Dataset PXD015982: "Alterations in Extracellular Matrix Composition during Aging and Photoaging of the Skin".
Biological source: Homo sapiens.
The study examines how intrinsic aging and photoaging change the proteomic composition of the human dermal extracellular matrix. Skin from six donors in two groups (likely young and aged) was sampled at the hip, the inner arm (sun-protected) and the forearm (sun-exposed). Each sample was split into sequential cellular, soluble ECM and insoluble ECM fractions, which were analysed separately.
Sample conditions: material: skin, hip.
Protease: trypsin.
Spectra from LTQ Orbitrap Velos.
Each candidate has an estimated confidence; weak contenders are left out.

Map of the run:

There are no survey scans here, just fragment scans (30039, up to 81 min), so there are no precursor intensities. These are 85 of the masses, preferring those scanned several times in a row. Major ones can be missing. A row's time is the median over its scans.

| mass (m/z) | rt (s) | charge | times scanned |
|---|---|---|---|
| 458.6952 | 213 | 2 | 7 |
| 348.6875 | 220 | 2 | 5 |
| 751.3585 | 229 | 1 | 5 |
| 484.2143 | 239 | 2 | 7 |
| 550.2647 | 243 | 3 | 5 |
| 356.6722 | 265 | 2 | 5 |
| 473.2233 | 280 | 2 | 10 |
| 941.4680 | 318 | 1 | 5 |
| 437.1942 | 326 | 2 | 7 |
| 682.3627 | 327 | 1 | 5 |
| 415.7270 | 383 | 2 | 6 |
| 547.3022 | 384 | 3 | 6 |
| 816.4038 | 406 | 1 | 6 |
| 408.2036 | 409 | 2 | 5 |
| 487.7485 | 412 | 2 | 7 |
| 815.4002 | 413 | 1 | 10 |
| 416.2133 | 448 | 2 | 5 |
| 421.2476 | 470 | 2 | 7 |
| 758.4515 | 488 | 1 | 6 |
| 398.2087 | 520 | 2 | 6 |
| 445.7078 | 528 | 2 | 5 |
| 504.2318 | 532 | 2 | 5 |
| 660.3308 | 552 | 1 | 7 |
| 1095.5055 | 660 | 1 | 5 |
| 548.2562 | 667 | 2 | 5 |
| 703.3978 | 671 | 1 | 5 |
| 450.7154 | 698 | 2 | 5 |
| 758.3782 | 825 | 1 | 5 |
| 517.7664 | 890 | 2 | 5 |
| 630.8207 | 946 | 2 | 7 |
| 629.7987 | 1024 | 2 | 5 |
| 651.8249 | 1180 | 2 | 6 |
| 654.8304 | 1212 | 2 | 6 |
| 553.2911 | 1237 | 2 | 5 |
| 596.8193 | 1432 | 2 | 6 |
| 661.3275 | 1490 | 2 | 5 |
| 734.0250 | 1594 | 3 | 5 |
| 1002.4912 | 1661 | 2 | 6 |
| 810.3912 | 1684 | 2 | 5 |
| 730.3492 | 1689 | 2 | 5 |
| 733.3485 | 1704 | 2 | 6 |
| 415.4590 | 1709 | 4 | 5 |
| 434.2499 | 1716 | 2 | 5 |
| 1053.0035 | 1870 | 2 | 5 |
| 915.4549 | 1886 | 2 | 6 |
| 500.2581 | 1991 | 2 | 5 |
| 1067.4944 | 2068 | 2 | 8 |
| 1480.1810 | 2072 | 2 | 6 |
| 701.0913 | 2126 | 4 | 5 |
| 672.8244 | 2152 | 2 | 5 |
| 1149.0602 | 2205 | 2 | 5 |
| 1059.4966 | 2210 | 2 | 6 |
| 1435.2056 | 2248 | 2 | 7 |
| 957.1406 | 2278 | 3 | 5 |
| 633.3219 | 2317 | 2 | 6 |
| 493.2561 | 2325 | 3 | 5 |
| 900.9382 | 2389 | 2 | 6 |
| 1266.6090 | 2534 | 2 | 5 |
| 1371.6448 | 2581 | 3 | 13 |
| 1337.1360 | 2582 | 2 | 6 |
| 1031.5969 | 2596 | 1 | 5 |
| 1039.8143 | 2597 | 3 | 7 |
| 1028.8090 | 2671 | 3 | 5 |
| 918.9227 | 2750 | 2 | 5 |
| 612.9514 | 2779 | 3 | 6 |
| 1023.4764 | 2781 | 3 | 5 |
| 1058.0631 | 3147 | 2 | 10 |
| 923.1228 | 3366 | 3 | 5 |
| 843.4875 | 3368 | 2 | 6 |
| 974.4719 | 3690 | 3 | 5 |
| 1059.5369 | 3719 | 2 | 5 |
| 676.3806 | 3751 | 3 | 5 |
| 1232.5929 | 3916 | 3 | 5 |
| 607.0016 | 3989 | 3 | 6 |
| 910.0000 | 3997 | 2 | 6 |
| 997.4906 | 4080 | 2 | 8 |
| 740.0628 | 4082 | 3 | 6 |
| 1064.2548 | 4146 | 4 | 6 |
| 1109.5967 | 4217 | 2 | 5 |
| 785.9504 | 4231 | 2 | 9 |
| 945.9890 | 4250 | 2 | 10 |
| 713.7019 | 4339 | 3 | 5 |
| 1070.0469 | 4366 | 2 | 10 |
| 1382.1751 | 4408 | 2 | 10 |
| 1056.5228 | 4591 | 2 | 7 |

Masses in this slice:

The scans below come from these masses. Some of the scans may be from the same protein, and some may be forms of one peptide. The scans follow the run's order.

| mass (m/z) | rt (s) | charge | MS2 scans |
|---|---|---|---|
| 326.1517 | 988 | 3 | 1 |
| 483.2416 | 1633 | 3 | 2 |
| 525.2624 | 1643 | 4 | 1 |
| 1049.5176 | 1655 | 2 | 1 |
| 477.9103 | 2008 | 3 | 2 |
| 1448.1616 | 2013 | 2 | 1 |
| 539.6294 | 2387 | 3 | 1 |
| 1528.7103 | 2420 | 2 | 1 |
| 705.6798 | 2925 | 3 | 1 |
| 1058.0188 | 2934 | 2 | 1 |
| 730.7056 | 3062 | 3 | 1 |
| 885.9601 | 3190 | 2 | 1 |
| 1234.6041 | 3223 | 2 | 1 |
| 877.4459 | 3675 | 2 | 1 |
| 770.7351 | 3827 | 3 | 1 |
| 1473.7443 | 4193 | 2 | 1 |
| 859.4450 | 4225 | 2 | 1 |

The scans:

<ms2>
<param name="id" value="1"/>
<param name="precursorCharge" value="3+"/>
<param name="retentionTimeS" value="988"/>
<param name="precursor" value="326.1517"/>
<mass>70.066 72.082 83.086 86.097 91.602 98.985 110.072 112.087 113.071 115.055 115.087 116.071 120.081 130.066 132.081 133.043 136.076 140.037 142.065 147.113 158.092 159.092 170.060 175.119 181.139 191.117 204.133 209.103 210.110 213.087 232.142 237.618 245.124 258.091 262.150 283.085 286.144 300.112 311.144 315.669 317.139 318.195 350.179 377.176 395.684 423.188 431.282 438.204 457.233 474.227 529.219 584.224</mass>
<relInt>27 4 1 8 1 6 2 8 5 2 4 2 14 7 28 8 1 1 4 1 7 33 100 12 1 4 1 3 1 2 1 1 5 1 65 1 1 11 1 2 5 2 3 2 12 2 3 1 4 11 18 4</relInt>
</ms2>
Proposed sequence: WC[Carbamidomethyl]RPDSR
Probability: 0.99
Lower-ranked matches: none
Protein: Keratin-associated protein 1-5 (KRTAP1-5, Q9BYS1) (or a close relative)
Annotated peaks: y(1) 175.119 | y(2) 262.150 | y(3) 377.176 | y(4) 474.227 | y(4)²⁺ 237.618 | y(5)²⁺ 315.669 | y(6)²⁺ 395.684 | y(1)-NH3 158.092 | y(2)-NH3 245.124 | int. C[Carbamidomethyl]RPD 529.219 | P immonium 70.066 | R-NH3 immonium 112.087 | C(cam) immonium 133.043 | W immonium 159.092

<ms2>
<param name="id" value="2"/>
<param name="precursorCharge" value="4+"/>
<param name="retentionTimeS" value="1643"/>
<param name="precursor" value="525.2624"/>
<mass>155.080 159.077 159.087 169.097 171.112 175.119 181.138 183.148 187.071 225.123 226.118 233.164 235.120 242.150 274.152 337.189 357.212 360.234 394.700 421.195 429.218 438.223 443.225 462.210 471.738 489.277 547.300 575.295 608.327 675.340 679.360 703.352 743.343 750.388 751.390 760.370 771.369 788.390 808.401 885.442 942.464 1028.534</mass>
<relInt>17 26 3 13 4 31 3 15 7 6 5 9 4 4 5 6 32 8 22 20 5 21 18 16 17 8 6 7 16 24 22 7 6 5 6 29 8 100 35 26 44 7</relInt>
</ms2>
Proposed sequence: GEP[Oxidation]GPHGIQGPIGPP[Oxidation]GEEGKR
Probability: 0.35
Lower-ranked matches: none
Protein: Collagen alpha-2(V) chain (COL5A2, P05997), if the peptide is right
Annotated peaks: y(1) 175.119 | y(3) 360.234 | y(4) 489.277 | y(6) 675.340 | y(7) 788.390 | y(7)²⁺ 394.700 | y(8) 885.442 | y(8)²⁺ 443.225 | y(9) 942.464 | y(9)²⁺ 471.738 | b(2) 187.071 | y(7)-NH3 771.369 | b(8)-H2O 743.343 | b(15)-H2O²⁺ 703.352 | a(2) 159.077 | int. GP 155.080 | int. GI 171.112 | int. PH 235.120 | int. IQ 242.150 | int. P[Oxidation]GPHG 462.210 | int. P[Oxidation]GPHGI 575.295

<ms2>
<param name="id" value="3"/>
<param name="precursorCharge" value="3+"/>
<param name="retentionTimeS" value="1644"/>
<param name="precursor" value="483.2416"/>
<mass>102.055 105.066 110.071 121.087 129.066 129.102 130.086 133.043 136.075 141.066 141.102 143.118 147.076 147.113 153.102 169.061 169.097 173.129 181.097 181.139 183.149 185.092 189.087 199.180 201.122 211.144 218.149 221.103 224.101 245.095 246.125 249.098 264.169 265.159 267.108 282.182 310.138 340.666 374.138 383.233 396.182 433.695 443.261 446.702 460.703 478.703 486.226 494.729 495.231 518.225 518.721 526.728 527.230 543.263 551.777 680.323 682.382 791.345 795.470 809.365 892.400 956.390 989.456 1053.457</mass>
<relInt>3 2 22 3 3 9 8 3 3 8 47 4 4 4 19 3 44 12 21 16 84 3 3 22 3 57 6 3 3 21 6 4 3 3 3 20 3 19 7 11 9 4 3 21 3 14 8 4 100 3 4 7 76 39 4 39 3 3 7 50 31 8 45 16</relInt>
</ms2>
Proposed sequence: APLIPM[Oxidation]EHC[Carbamidomethyl]TTR[Label:13C(6)]
Probability: 0.98
Lower-ranked matches: none
Protein: SPARC (SPARC, P09486)
Annotated peaks: y(1) 181.139 | y(3) 383.233 | y(4) 543.263 | y(5) 680.323 | y(5)²⁺ 340.666 | y(6) 809.365 | y(7) 956.390 | y(7)²⁺ 478.703 | y(8) 1053.457 | y(8)²⁺ 527.230 | b(2) 169.097 | b(3) 282.182 | y(2)-NH3 265.159 | y(6)-H2O²⁺ 396.182 | y(7)-CH4SO 892.400 | y(7)-CH4SO²⁺ 446.702 | y(8)-CH4SO 989.456 | y(8)-CH4SO²⁺ 495.231 | y(8)-H2O²⁺ 518.225 | y(8)-NH3²⁺ 518.721 | b(3)-H2O 264.169 | a(2) 141.102 | int. PL-CO 183.149 | int. PL 211.144 | int. PM[Oxidation] 245.095 | int. EH-H2O 249.098 | int. EH 267.108 | int. PM[Oxidation]E 374.138 | E immonium 102.055 | H immonium 110.071 | C(cam) immonium 133.043

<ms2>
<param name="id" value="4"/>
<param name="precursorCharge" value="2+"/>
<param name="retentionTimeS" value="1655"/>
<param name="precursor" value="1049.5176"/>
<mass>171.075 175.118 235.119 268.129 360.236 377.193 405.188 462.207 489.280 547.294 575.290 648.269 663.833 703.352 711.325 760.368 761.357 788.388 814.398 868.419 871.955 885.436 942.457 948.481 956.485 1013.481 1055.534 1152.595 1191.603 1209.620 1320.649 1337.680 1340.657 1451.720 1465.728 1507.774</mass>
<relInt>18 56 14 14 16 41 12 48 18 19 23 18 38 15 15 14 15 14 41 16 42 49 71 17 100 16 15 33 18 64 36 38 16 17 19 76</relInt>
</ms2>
Proposed sequence: GEP[Oxidation]GPHGIQGPIGPP[Oxidation]GEEGKR
Probability: 0.65
Lower-ranked matches: none
Protein: Collagen alpha-2(V) chain (COL5A2, P05997), if the peptide is right
Annotated peaks: y(1) 175.118 | y(3) 360.236 | y(4) 489.280 | y(7) 788.388 | y(8) 885.436 | y(9) 942.457 | y(10) 1055.534 | y(11) 1152.595 | y(12) 1209.620 | y(13) 1337.680 | y(15) 1507.774 | y(19)²⁺ 956.485 | b(7) 648.269 | b(8) 761.357 | y(8)-NH3 868.419 | y(12)-H2O 1191.603 | y(13)-NH3 1320.649 | y(16)-NH3²⁺ 814.398 | b(15)-H2O²⁺ 703.352 | int. P[Oxidation]G 171.075 | int. PH 235.119 | int. P[Oxidation]GP 268.129 | int. P[Oxidation]GPH 405.188 | int. P[Oxidation]GPHG 462.207 | int. P[Oxidation]GPHGI 575.290

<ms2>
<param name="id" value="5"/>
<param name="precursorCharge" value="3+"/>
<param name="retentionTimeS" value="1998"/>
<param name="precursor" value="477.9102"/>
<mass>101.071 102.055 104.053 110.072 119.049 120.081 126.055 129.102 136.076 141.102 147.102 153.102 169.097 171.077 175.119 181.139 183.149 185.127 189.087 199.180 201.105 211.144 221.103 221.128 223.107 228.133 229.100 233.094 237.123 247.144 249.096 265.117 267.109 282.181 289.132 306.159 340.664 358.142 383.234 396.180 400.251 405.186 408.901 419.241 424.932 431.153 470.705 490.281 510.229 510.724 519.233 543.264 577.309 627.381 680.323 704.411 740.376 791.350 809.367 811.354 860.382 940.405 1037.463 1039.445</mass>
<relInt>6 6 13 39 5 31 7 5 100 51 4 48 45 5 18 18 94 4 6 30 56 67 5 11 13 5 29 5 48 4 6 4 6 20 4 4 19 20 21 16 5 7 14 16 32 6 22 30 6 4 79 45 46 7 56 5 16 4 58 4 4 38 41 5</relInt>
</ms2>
Relative to scan 3, this peptide measures about 15.99 Da lighter. The peaks in common include scan 3's b(2), b(3), y(1), y(3), y(4), y(5), y(5)²⁺ and y(6). Moved by the same mass, divided by the ion's charge: that scan's y(7) to 940.405, y(7)²⁺ to 470.705, y(8) to 1037.463, y(8)²⁺ to 519.233.
Proposed sequence: APLIPMEHC[Carbamidomethyl]TTR[Label:13C(6)]
Probability: 0.99
Lower-ranked matches: none
Protein: SPARC (SPARC, P09486)
Annotated peaks: y(1) 181.139 | y(3) 383.234 | y(4) 543.264 | y(5) 680.323 | y(5)²⁺ 340.664 | y(6) 809.367 | y(6)²⁺ 405.186 | y(7) 940.405 | y(7)²⁺ 470.705 | y(8) 1037.463 | y(8)²⁺ 519.233 | b(2) 169.097 | b(3) 282.181 | y(6)-H2O 791.350 | y(6)-H2O²⁺ 396.180 | y(8)-H2O²⁺ 510.229 | y(8)-NH3²⁺ 510.724 | a(2) 141.102 | int. PL-CO 183.149 | int. PM-CO 201.105 | int. PL 211.144 | int. PM 229.100 | int. EH-H2O 249.096 | int. EH 267.109 | int. PME 358.142 | E immonium 102.055 | M immonium 104.053 | H immonium 110.072

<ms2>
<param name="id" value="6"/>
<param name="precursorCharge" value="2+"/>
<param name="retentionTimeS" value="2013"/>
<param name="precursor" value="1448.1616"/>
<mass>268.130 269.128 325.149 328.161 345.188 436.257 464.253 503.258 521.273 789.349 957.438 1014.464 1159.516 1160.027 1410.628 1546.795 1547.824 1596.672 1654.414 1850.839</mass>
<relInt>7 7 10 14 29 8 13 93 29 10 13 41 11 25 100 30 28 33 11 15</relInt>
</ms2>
Proposed sequence: GPP[Oxidation]GPVGP[Oxidation]PGSNGPVGEP[Oxidation]GPEGPAGNDGTP[Oxidation]GR
Probability: 0.20
Lower-ranked matches: GP[Oxidation]PGPVGPP[Oxidation]GSNGPVGEP[Oxidation]GPEGPAGNDGTP[Oxidation]GR (0.20)
The doubt is over which residue is modified.
Protein: Collagen alpha-2(V) chain (COL5A2, P05997), if the peptide is right
Annotated peaks (best match): y(3) 345.188 | y(5) 503.258 | y(8) 789.349 | y(10) 957.438 | y(11) 1014.464 | y(15) 1410.628 | y(25)²⁺ 1159.516 | b(3) 268.130 | b(4) 325.149 | b(6) 521.273 | y(3)-NH3 328.161 | int. PP[Oxidation]GPV 464.253 | y(25)²⁺ 13C 1160.027

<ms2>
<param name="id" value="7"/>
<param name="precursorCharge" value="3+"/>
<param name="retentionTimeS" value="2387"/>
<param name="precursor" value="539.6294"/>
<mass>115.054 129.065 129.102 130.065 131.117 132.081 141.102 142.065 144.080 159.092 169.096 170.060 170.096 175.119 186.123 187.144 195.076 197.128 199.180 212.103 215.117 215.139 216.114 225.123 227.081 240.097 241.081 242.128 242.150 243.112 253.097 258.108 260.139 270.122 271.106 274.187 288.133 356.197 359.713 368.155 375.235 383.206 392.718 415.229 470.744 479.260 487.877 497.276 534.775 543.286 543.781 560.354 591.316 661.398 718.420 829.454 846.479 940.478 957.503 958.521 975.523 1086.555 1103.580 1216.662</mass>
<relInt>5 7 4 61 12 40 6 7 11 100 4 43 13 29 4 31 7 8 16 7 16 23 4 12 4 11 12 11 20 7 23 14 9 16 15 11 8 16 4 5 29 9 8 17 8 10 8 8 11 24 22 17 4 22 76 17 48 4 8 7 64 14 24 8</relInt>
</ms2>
Proposed sequence: WTLLQEQGTK[Carbamidomethyl]TVR
Probability: 0.90
Lower-ranked matches: none
Protein: Keratin, type II cytoskeletal 5 (KRT5, P13647) (or a close relative)
Annotated peaks: y(1) 175.119 | y(2) 274.187 | y(3) 375.235 | y(4) 560.354 | y(5) 661.398 | y(6) 718.420 | y(6)²⁺ 359.713 | y(7) 846.479 | y(8) 975.523 | y(9) 1103.580 | y(10) 1216.662 | b(2) 288.133 | y(7)-NH3 829.454 | y(7)-NH3²⁺ 415.229 | y(8)-H2O 957.503 | y(8)-H2O²⁺ 479.260 | y(9)-NH3 1086.555 | y(9)-H2O²⁺ 543.286 | y(9)-NH3²⁺ 543.781 | b(2)-H2O 270.122 | b(3)-H2O 383.206 | a(2) 260.139 | int. TL-CO 187.144 | int. TL-H2O 197.128 | int. TL 215.139 | int. QE-H2O 240.097 | int. LQ 242.150 | int. QE 258.108 | W immonium 159.092

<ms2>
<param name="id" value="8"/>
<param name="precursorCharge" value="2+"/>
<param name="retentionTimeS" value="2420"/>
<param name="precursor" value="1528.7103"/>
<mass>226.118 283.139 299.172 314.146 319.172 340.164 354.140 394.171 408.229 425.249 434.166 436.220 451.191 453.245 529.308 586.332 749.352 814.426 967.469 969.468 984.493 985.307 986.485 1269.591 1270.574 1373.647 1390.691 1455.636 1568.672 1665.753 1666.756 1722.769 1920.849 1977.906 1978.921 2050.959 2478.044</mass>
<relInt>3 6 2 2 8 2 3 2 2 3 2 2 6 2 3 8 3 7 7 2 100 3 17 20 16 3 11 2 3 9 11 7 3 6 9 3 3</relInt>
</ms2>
Proposed sequence: GPQGLQGQQGGAGPTGPP[Oxidation]GEP[Oxidation]GDP[Oxidation]GPMGPIGSR
Probability: 0.35
Lower-ranked matches: none
Protein: Collagen alpha-2(V) chain (COL5A2, P05997), if the peptide is right
Annotated peaks: y(3) 319.172 | y(5) 529.308 | y(6) 586.332 | y(8) 814.426 | y(10) 984.493 | y(13) 1269.591 | y(15) 1455.636 | y(16) 1568.672 | y(17) 1665.753 | y(18) 1722.769 | y(20) 1920.849 | y(21) 1977.906 | b(3) 283.139 | b(4) 340.164 | b(5) 453.245 | y(10)-NH3 967.469 | b(5)-NH3 436.220 | b(8)-NH3 749.352 | b(16)-H2O 1373.647 | a(5) 425.249 | int. PQ 226.118 | int. QGL 299.172 | int. QGQ 314.146 | y(17) 13C 1666.756 | y(21) 13C 1978.921

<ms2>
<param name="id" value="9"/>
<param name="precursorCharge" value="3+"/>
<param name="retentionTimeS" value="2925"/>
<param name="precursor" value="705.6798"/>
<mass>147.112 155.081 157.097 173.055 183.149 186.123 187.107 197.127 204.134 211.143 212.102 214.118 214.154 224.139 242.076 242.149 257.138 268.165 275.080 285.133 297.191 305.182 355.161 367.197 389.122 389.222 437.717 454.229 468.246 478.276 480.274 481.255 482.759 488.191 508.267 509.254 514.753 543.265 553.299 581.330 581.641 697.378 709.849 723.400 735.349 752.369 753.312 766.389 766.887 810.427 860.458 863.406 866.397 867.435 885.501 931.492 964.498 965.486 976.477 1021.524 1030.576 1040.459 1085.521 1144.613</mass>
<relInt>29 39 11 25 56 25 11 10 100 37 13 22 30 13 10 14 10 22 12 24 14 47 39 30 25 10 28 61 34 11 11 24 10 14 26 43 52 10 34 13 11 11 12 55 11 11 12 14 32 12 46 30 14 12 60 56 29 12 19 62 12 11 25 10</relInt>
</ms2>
Proposed sequence: GDSGGPLLC[Carbamidomethyl]NNVAHGIVSYGK
Probability: 0.99
Lower-ranked matches: none
Protein: Cathepsin G (CTSG, P08311)
Annotated peaks: y(1) 147.112 | y(2) 204.134 | y(3) 367.197 | y(4) 454.229 | y(5) 553.299 | y(7) 723.400 | y(8) 860.458 | y(9) 931.492 | y(10) 1030.576 | y(11) 1144.613 | y(13)²⁺ 709.849 | y(14)²⁺ 766.389 | b(2) 173.055 | y(2)-H2O 186.123 | y(2)-NH3 187.107 | b(3)-H2O 242.076 | b(18)-NH3²⁺ 866.397 | int. GGP 212.102 | int. GPL 268.165 | int. C[Carbamidomethyl]NN 389.122 | int. C[Carbamidomethyl]NNV 488.191

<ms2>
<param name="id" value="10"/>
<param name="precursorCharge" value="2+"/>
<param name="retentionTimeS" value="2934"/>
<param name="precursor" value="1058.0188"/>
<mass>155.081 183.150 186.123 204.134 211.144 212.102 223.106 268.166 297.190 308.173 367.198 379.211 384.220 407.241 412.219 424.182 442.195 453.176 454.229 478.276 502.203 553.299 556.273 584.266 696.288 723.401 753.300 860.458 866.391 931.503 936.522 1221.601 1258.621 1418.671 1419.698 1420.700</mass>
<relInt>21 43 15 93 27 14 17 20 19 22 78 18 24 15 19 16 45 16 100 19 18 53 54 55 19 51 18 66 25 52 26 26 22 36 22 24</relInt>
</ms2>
Same neutral mass as scan 9, in a different charge state and at about the same time. Recurring here: that scan's y(2), y(3), y(4), y(5), y(7), y(8) and y(9).
Proposed sequence: GDSGGPLLC[Carbamidomethyl]NNVAHGIVSYGK
Probability: 0.90
Lower-ranked matches: none
Protein: Cathepsin G (CTSG, P08311)
Annotated peaks: y(2) 204.134 | y(3) 367.198 | y(4) 454.229 | y(5) 553.299 | y(7) 723.401 | y(8) 860.458 | y(9) 931.503 | y(13) 1418.671 | b(7) 584.266 | y(2)-H2O 186.123 | b(6)-H2O 453.176 | a(7) 556.273 | int. GP 155.081 | int. PL-CO 183.150 | int. PL 211.144 | int. GGP 212.102 | int. GPL 268.166 | int. VAH 308.173 | int. AHGI 379.211 | int. HGIV 407.241 | int. LC[Carbamidomethyl]NN 502.203

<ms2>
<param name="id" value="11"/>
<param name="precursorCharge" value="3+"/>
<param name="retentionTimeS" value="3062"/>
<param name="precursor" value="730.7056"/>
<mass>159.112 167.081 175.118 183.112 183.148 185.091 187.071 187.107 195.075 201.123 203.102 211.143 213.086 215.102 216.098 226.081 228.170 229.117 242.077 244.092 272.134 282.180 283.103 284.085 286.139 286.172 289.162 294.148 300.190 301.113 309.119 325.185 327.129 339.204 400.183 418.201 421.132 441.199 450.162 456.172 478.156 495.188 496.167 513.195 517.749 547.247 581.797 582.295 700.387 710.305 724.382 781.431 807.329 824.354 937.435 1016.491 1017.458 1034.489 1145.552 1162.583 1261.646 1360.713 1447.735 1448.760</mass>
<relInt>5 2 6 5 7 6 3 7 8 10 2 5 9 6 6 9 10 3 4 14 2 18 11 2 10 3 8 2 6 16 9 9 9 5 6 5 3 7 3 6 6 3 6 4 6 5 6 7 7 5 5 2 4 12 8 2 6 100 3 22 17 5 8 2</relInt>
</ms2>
Proposed sequence: ETNEGVLSVVKPLNYEENR
Probability: 0.99
Lower-ranked matches: none
Protein: Desmocollin-3 (DSC3, Q14574)
Annotated peaks: y(1) 175.118 | y(2) 289.162 | y(3) 418.201 | y(4) 547.247 | y(5) 710.305 | y(6) 824.354 | y(7) 937.435 | y(8) 1034.489 | y(8)²⁺ 517.749 | y(9) 1162.583 | y(9)²⁺ 581.797 | y(10) 1261.646 | y(11) 1360.713 | y(12) 1447.735 | y(12)²⁺ 724.382 | y(2)-NH3 272.134 | y(6)-NH3 807.329 | y(8)-H2O 1016.491 | y(8)-NH3 1017.458 | y(9)-NH3 1145.552 | b(2)-H2O 213.086 | b(3)-H2O 327.129 | b(4)-H2O 456.172 | b(5)-H2O 513.195 | a(2) 203.102 | int. SV-CO 159.112 | int. LS-H2O 183.112 | int. PL-CO 183.148 | int. EG 187.071 | int. SV 187.107 | int. LS 201.123 | int. PL 211.143 | int. TN 216.098 | int. NE-H2O 226.081 | int. VK 228.170 | int. NE 244.092 | int. VLS-H2O 282.180 | int. NEG-H2O 283.103 | int. EGV 286.139 | int. VLS 300.190 | int. NEG 301.113 | int. PLN 325.185 | int. NEGV 400.183 | y(9)²⁺ 13C 582.295

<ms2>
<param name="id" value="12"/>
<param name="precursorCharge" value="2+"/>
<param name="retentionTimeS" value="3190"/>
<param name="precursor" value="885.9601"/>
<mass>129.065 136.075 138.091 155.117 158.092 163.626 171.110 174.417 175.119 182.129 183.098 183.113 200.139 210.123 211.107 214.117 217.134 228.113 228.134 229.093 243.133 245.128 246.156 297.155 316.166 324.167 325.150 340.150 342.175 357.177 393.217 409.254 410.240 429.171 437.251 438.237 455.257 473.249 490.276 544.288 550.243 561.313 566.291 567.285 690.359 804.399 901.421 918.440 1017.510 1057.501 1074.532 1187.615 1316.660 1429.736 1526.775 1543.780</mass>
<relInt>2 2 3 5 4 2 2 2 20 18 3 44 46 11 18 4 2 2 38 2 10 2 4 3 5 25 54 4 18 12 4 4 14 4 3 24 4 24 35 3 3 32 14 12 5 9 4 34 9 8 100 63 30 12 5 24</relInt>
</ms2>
Proposed sequence: QVNLEIGVNNEAPFAR
Probability: 0.99
Lower-ranked matches: none
Protein: Desmocollin-3 (DSC3, Q14574)
Annotated peaks: y(1) 175.119 | y(2) 246.156 | y(4) 490.276 | y(5) 561.313 | y(6) 690.359 | y(7) 804.399 | y(8) 918.440 | y(9) 1017.510 | y(10) 1074.532 | y(11) 1187.615 | y(12) 1316.660 | y(13) 1429.736 | y(14) 1543.780 | b(2) 228.134 | b(3) 342.175 | b(4) 455.257 | y(1)-NH3 158.092 | y(4)-NH3 473.249 | y(5)-NH3 544.288 | y(8)-NH3 901.421 | y(10)-NH3 1057.501 | b(2)-H2O 210.123 | b(2)-NH3 211.107 | b(3)-H2O 324.167 | b(3)-NH3 325.150 | b(4)-H2O 437.251 | b(4)-NH3 438.237 | b(5)-H2O 566.291 | a(2) 200.139 | int. IG 171.110 | int. VN 214.117 | int. PF-CO 217.134 | int. NN 229.093 | int. LE 243.133 | int. PF 245.128 | int. APF 316.166 | int. NLE 357.177 | int. NNEA 429.171

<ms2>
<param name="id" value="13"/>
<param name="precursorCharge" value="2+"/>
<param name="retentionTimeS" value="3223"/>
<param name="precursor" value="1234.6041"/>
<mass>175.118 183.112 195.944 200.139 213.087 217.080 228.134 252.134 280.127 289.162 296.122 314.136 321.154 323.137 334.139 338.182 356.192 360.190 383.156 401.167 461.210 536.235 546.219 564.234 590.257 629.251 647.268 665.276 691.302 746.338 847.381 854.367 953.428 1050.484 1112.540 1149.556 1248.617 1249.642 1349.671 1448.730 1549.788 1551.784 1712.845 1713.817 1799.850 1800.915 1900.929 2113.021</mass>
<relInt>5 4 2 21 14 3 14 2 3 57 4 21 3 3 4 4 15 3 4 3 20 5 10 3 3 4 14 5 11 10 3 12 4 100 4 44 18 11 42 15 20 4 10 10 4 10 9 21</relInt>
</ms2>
Proposed sequence: NLQPDTSYTVTVVPVYTEGDGGR
Probability: 0.99
Lower-ranked matches: none
Protein: Collagen alpha-1(XII) chain (COL12A1, Q99715)
Annotated peaks: y(1) 175.118 | y(3) 289.162 | y(5) 461.210 | y(6) 590.257 | y(7) 691.302 | y(8) 854.367 | y(9) 953.428 | y(10) 1050.484 | y(11) 1149.556 | y(12) 1248.617 | y(13) 1349.671 | y(14) 1448.730 | y(15) 1549.788 | y(16) 1712.845 | y(17) 1799.850 | y(18) 1900.929 | y(20) 2113.021 | b(2) 228.134 | b(3) 356.192 | y(21)-NH3²⁺ 1112.540 | b(3)-H2O 338.182 | a(2) 200.139 | int. PD 213.087 | int. DT 217.080 | int. PDT-H2O 296.122 | int. PDT 314.136 | int. PVY 360.190 | int. PDTS 401.167 | int. PDTSYT 665.276

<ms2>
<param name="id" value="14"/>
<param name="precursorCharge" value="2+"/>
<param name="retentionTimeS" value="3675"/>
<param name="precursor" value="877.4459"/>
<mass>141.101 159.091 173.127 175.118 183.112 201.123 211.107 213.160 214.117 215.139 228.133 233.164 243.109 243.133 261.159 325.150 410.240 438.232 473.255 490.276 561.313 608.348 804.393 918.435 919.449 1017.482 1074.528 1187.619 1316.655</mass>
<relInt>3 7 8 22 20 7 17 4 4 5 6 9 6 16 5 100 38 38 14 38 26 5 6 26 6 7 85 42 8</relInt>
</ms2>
Compared with scan 12, this peptide measures about 17.03 Da lighter. Shared peaks include that scan's y(1), y(4), y(5), y(7), y(8), y(10), y(11) and y(12). Moved by the same mass: that scan's b(2) to 211.107, b(3) to 325.150, b(4) to 438.232.
Proposed sequence: [Gln->pyro-Glu]-QVNLEIGVNNEAPFAR
Probability: 0.99
Lower-ranked matches: none
Protein: Desmocollin-3 (DSC3, Q14574)
Annotated peaks: y(1) 175.118 | y(4) 490.276 | y(5) 561.313 | y(7) 804.393 | y(8) 918.435 | y(10) 1074.528 | y(11) 1187.619 | y(12) 1316.655 | b(2) 211.107 | b(3) 325.150 | b(4) 438.232 | y(4)-NH3 473.255 | a(2) 183.112 | a(4) 410.240 | int. VN 214.117 | int. LE-CO 215.139 | int. NL 228.133 | int. LE 243.133

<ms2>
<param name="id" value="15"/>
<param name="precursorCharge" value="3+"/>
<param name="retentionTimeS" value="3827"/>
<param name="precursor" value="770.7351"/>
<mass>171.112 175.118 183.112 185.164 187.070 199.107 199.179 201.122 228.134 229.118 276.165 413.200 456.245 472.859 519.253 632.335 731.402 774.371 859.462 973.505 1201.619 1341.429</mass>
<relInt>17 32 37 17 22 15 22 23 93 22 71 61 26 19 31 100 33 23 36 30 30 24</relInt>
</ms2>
Proposed sequence: LNVEVDAAPTVDLNQVLNETR
Probability: 0.99
Lower-ranked matches: none
Protein: Keratin, type I cuticular Ha3-I (KRT33A, O76009) (or a close relative)
Annotated peaks: y(1) 175.118 | y(2) 276.165 | y(4) 519.253 | y(5) 632.335 | y(6) 731.402 | y(7) 859.462 | y(8) 973.505 | y(10) 1201.619 | b(2) 228.134 | b(4) 456.245 | int. PT-CO 171.112 | int. TV-H2O 183.112 | int. DA 187.070 | int. PT 199.107 | int. TV 201.122 | int. VE 229.118 | int. PTVD 413.200

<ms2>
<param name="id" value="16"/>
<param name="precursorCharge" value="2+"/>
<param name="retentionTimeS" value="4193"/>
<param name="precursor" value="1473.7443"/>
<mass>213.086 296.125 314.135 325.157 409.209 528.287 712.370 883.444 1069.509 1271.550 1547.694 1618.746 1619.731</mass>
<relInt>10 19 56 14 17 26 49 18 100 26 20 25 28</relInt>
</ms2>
Proposed sequence: LIPDTLYSVNLVALYSDGEGNPSPAQGR
Probability: 0.90
Lower-ranked matches: none
Protein: Collagen alpha-1(XII) chain (COL12A1, Q99715)
Annotated peaks: y(5) 528.287 | y(7) 712.370 | y(9) 883.444 | y(11) 1069.509 | y(13) 1271.550 | y(15) 1547.694 | y(16) 1618.746 | int. PD 213.086 | int. PDT-H2O 296.125 | int. PDT 314.135

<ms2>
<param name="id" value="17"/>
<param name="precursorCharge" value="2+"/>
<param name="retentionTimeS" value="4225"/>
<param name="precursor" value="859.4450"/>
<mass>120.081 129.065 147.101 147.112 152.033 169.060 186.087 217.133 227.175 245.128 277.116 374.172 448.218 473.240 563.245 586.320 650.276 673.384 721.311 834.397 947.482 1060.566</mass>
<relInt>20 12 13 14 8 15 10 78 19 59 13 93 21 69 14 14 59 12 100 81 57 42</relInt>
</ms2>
Proposed sequence: GQPFEVLIIASDD[Dehydrated]GFK
Probability: 0.80
Lower-ranked matches: GQPFEVLIIASD[Dehydrated]DGFK (0.05)
The doubt is over which residue is modified.
Protein: Galectin-7 (LGALS7, P47929)
Annotated peaks (best match): y(1) 147.112 | y(4) 448.218 | y(5) 563.245 | y(6) 650.276 | y(7) 721.311 | y(8) 834.397 | y(9) 947.482 | y(10) 1060.566 | b(2) 186.087 | b(2)-NH3 169.060 | int. PF-CO 217.133 | int. LI 227.175 | int. PF 245.128 | int. FE 277.116 | int. PFE 374.172 | int. PFEV 473.240 | int. PFEVL 586.320 | F immonium 120.081

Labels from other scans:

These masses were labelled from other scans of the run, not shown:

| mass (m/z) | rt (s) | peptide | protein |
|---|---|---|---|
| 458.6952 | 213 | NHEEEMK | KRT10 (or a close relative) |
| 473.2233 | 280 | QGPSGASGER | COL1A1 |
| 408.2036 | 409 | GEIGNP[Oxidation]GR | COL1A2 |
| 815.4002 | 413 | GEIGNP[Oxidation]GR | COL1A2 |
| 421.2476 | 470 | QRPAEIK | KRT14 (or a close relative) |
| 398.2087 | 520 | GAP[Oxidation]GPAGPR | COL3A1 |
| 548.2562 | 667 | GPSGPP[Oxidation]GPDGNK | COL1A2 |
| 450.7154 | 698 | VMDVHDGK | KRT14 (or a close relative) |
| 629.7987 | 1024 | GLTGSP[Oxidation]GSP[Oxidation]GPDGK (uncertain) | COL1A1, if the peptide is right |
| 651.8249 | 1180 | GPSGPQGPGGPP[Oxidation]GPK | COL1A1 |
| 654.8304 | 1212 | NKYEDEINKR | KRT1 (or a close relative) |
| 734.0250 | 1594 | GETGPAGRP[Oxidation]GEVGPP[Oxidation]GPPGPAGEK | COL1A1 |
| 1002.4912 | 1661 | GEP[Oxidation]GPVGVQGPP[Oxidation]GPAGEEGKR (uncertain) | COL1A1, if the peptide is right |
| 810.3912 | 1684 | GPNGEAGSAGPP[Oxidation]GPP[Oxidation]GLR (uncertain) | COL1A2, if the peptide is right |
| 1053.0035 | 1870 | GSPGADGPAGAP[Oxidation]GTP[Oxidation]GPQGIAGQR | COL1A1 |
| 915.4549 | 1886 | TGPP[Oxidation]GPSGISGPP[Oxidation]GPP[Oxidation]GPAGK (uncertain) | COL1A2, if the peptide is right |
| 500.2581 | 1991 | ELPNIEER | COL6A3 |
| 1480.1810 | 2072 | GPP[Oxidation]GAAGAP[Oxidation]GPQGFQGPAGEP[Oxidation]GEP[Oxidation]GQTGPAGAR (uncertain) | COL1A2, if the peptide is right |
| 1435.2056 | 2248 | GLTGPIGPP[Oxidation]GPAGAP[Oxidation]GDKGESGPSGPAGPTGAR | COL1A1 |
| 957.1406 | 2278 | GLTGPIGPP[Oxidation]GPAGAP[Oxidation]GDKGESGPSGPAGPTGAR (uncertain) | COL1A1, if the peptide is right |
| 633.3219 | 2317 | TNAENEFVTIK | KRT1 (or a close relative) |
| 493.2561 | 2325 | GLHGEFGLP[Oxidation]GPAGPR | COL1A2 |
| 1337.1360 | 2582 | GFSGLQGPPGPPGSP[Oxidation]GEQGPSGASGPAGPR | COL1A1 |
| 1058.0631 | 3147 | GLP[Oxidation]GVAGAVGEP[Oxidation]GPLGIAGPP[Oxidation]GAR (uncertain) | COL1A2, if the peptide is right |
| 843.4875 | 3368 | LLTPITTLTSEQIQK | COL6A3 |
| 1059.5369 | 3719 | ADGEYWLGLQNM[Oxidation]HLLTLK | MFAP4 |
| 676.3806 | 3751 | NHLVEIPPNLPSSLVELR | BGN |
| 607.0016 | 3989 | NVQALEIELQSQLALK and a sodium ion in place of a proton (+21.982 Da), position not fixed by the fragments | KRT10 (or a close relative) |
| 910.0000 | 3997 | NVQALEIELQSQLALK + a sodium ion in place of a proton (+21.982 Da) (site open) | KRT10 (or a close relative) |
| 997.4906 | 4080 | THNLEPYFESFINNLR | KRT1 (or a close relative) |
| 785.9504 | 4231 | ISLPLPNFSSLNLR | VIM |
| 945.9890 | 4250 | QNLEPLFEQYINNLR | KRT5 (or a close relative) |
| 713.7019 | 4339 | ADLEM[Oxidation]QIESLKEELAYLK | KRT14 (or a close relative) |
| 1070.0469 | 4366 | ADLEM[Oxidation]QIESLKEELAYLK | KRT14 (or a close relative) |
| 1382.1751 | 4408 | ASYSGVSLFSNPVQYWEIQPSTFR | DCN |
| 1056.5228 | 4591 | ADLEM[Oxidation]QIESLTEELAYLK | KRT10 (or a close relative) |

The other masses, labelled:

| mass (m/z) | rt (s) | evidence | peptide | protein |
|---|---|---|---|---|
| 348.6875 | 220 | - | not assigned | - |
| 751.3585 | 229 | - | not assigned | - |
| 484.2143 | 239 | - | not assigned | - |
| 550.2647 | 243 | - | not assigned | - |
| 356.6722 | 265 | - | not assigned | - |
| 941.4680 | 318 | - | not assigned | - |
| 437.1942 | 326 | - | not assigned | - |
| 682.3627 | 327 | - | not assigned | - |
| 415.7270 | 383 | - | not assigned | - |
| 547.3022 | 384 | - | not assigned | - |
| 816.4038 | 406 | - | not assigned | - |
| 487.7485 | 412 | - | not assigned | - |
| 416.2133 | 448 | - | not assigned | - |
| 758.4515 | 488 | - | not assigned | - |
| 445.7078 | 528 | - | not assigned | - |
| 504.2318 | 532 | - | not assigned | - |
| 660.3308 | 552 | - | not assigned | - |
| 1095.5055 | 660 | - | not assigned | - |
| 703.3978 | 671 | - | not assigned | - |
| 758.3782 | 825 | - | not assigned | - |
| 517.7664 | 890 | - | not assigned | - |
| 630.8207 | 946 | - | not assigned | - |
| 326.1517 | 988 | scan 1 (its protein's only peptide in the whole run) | WC[Carbamidomethyl]RPDSR | KRTAP1-5 (or a close relative) (rests on one peptide) |
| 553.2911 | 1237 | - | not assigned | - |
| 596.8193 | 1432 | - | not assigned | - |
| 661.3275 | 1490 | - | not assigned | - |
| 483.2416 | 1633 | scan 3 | APLIPM[Oxidation]EHC[Carbamidomethyl]TTR[Label:13C(6)] | SPARC |
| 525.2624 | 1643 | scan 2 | GEP[Oxidation]GPHGIQGPIGPP[Oxidation]GEEGKR (only a guess) | COL5A2, if the peptide is right |
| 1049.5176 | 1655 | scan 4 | GEP[Oxidation]GPHGIQGPIGPP[Oxidation]GEEGKR (uncertain) | COL5A2, if the peptide is right |
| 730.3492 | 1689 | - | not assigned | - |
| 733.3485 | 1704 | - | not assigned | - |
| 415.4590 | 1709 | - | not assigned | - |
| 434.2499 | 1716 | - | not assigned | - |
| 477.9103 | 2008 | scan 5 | APLIPMEHC[Carbamidomethyl]TTR[Label:13C(6)] | SPARC |
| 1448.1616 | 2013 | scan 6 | GPP[Oxidation]GPVGP[Oxidation]PGSNGPVGEP[Oxidation]GPEGPAGNDGTP[Oxidation]GR (only a guess) | COL5A2, if the peptide is right |
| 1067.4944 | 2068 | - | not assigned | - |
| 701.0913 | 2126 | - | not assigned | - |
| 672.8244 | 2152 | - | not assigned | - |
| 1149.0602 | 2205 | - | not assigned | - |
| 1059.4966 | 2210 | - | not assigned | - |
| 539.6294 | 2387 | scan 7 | WTLLQEQGTK[Carbamidomethyl]TVR | KRT5 (or a close relative) |
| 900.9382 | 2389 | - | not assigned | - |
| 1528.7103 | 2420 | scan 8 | GPQGLQGQQGGAGPTGPP[Oxidation]GEP[Oxidation]GDP[Oxidation]GPMGPIGSR (only a guess) | COL5A2, if the peptide is right |
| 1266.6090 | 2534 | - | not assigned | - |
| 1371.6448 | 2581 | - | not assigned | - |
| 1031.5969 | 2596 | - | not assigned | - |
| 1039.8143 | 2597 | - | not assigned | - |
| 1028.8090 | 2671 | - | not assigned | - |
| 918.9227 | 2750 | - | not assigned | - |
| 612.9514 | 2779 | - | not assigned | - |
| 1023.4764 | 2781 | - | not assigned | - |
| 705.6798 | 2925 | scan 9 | GDSGGPLLC[Carbamidomethyl]NNVAHGIVSYGK | CTSG |
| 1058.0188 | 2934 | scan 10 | GDSGGPLLC[Carbamidomethyl]NNVAHGIVSYGK | CTSG |
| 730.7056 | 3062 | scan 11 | ETNEGVLSVVKPLNYEENR | DSC3 |
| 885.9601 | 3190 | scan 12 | QVNLEIGVNNEAPFAR | DSC3 |
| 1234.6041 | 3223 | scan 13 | NLQPDTSYTVTVVPVYTEGDGGR | COL12A1 |
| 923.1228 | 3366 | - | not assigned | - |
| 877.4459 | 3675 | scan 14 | [Gln->pyro-Glu]-QVNLEIGVNNEAPFAR | DSC3 |
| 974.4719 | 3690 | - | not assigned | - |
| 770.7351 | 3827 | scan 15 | LNVEVDAAPTVDLNQVLNETR | KRT33A (or a close relative) |
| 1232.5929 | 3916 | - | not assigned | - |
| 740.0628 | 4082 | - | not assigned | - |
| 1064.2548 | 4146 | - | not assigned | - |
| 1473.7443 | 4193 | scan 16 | LIPDTLYSVNLVALYSDGEGNPSPAQGR | COL12A1 |
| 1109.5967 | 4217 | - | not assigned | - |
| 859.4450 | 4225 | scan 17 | GQPFEVLIIASDD[Dehydrated]GFK (site uncertain) | LGALS7 |

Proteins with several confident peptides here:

- Scans 11, 12 and 14: 2 peptides of Desmocollin-3 (DSC3, Q14574). These scans cover residues 411-445 of its 896 residues.
- Scans 13 and 16: 2 peptides of Collagen alpha-1(XII) chain (COL12A1, Q99715). These scans cover residues 1902-1924 and 1994-2021 of its 3063 residues.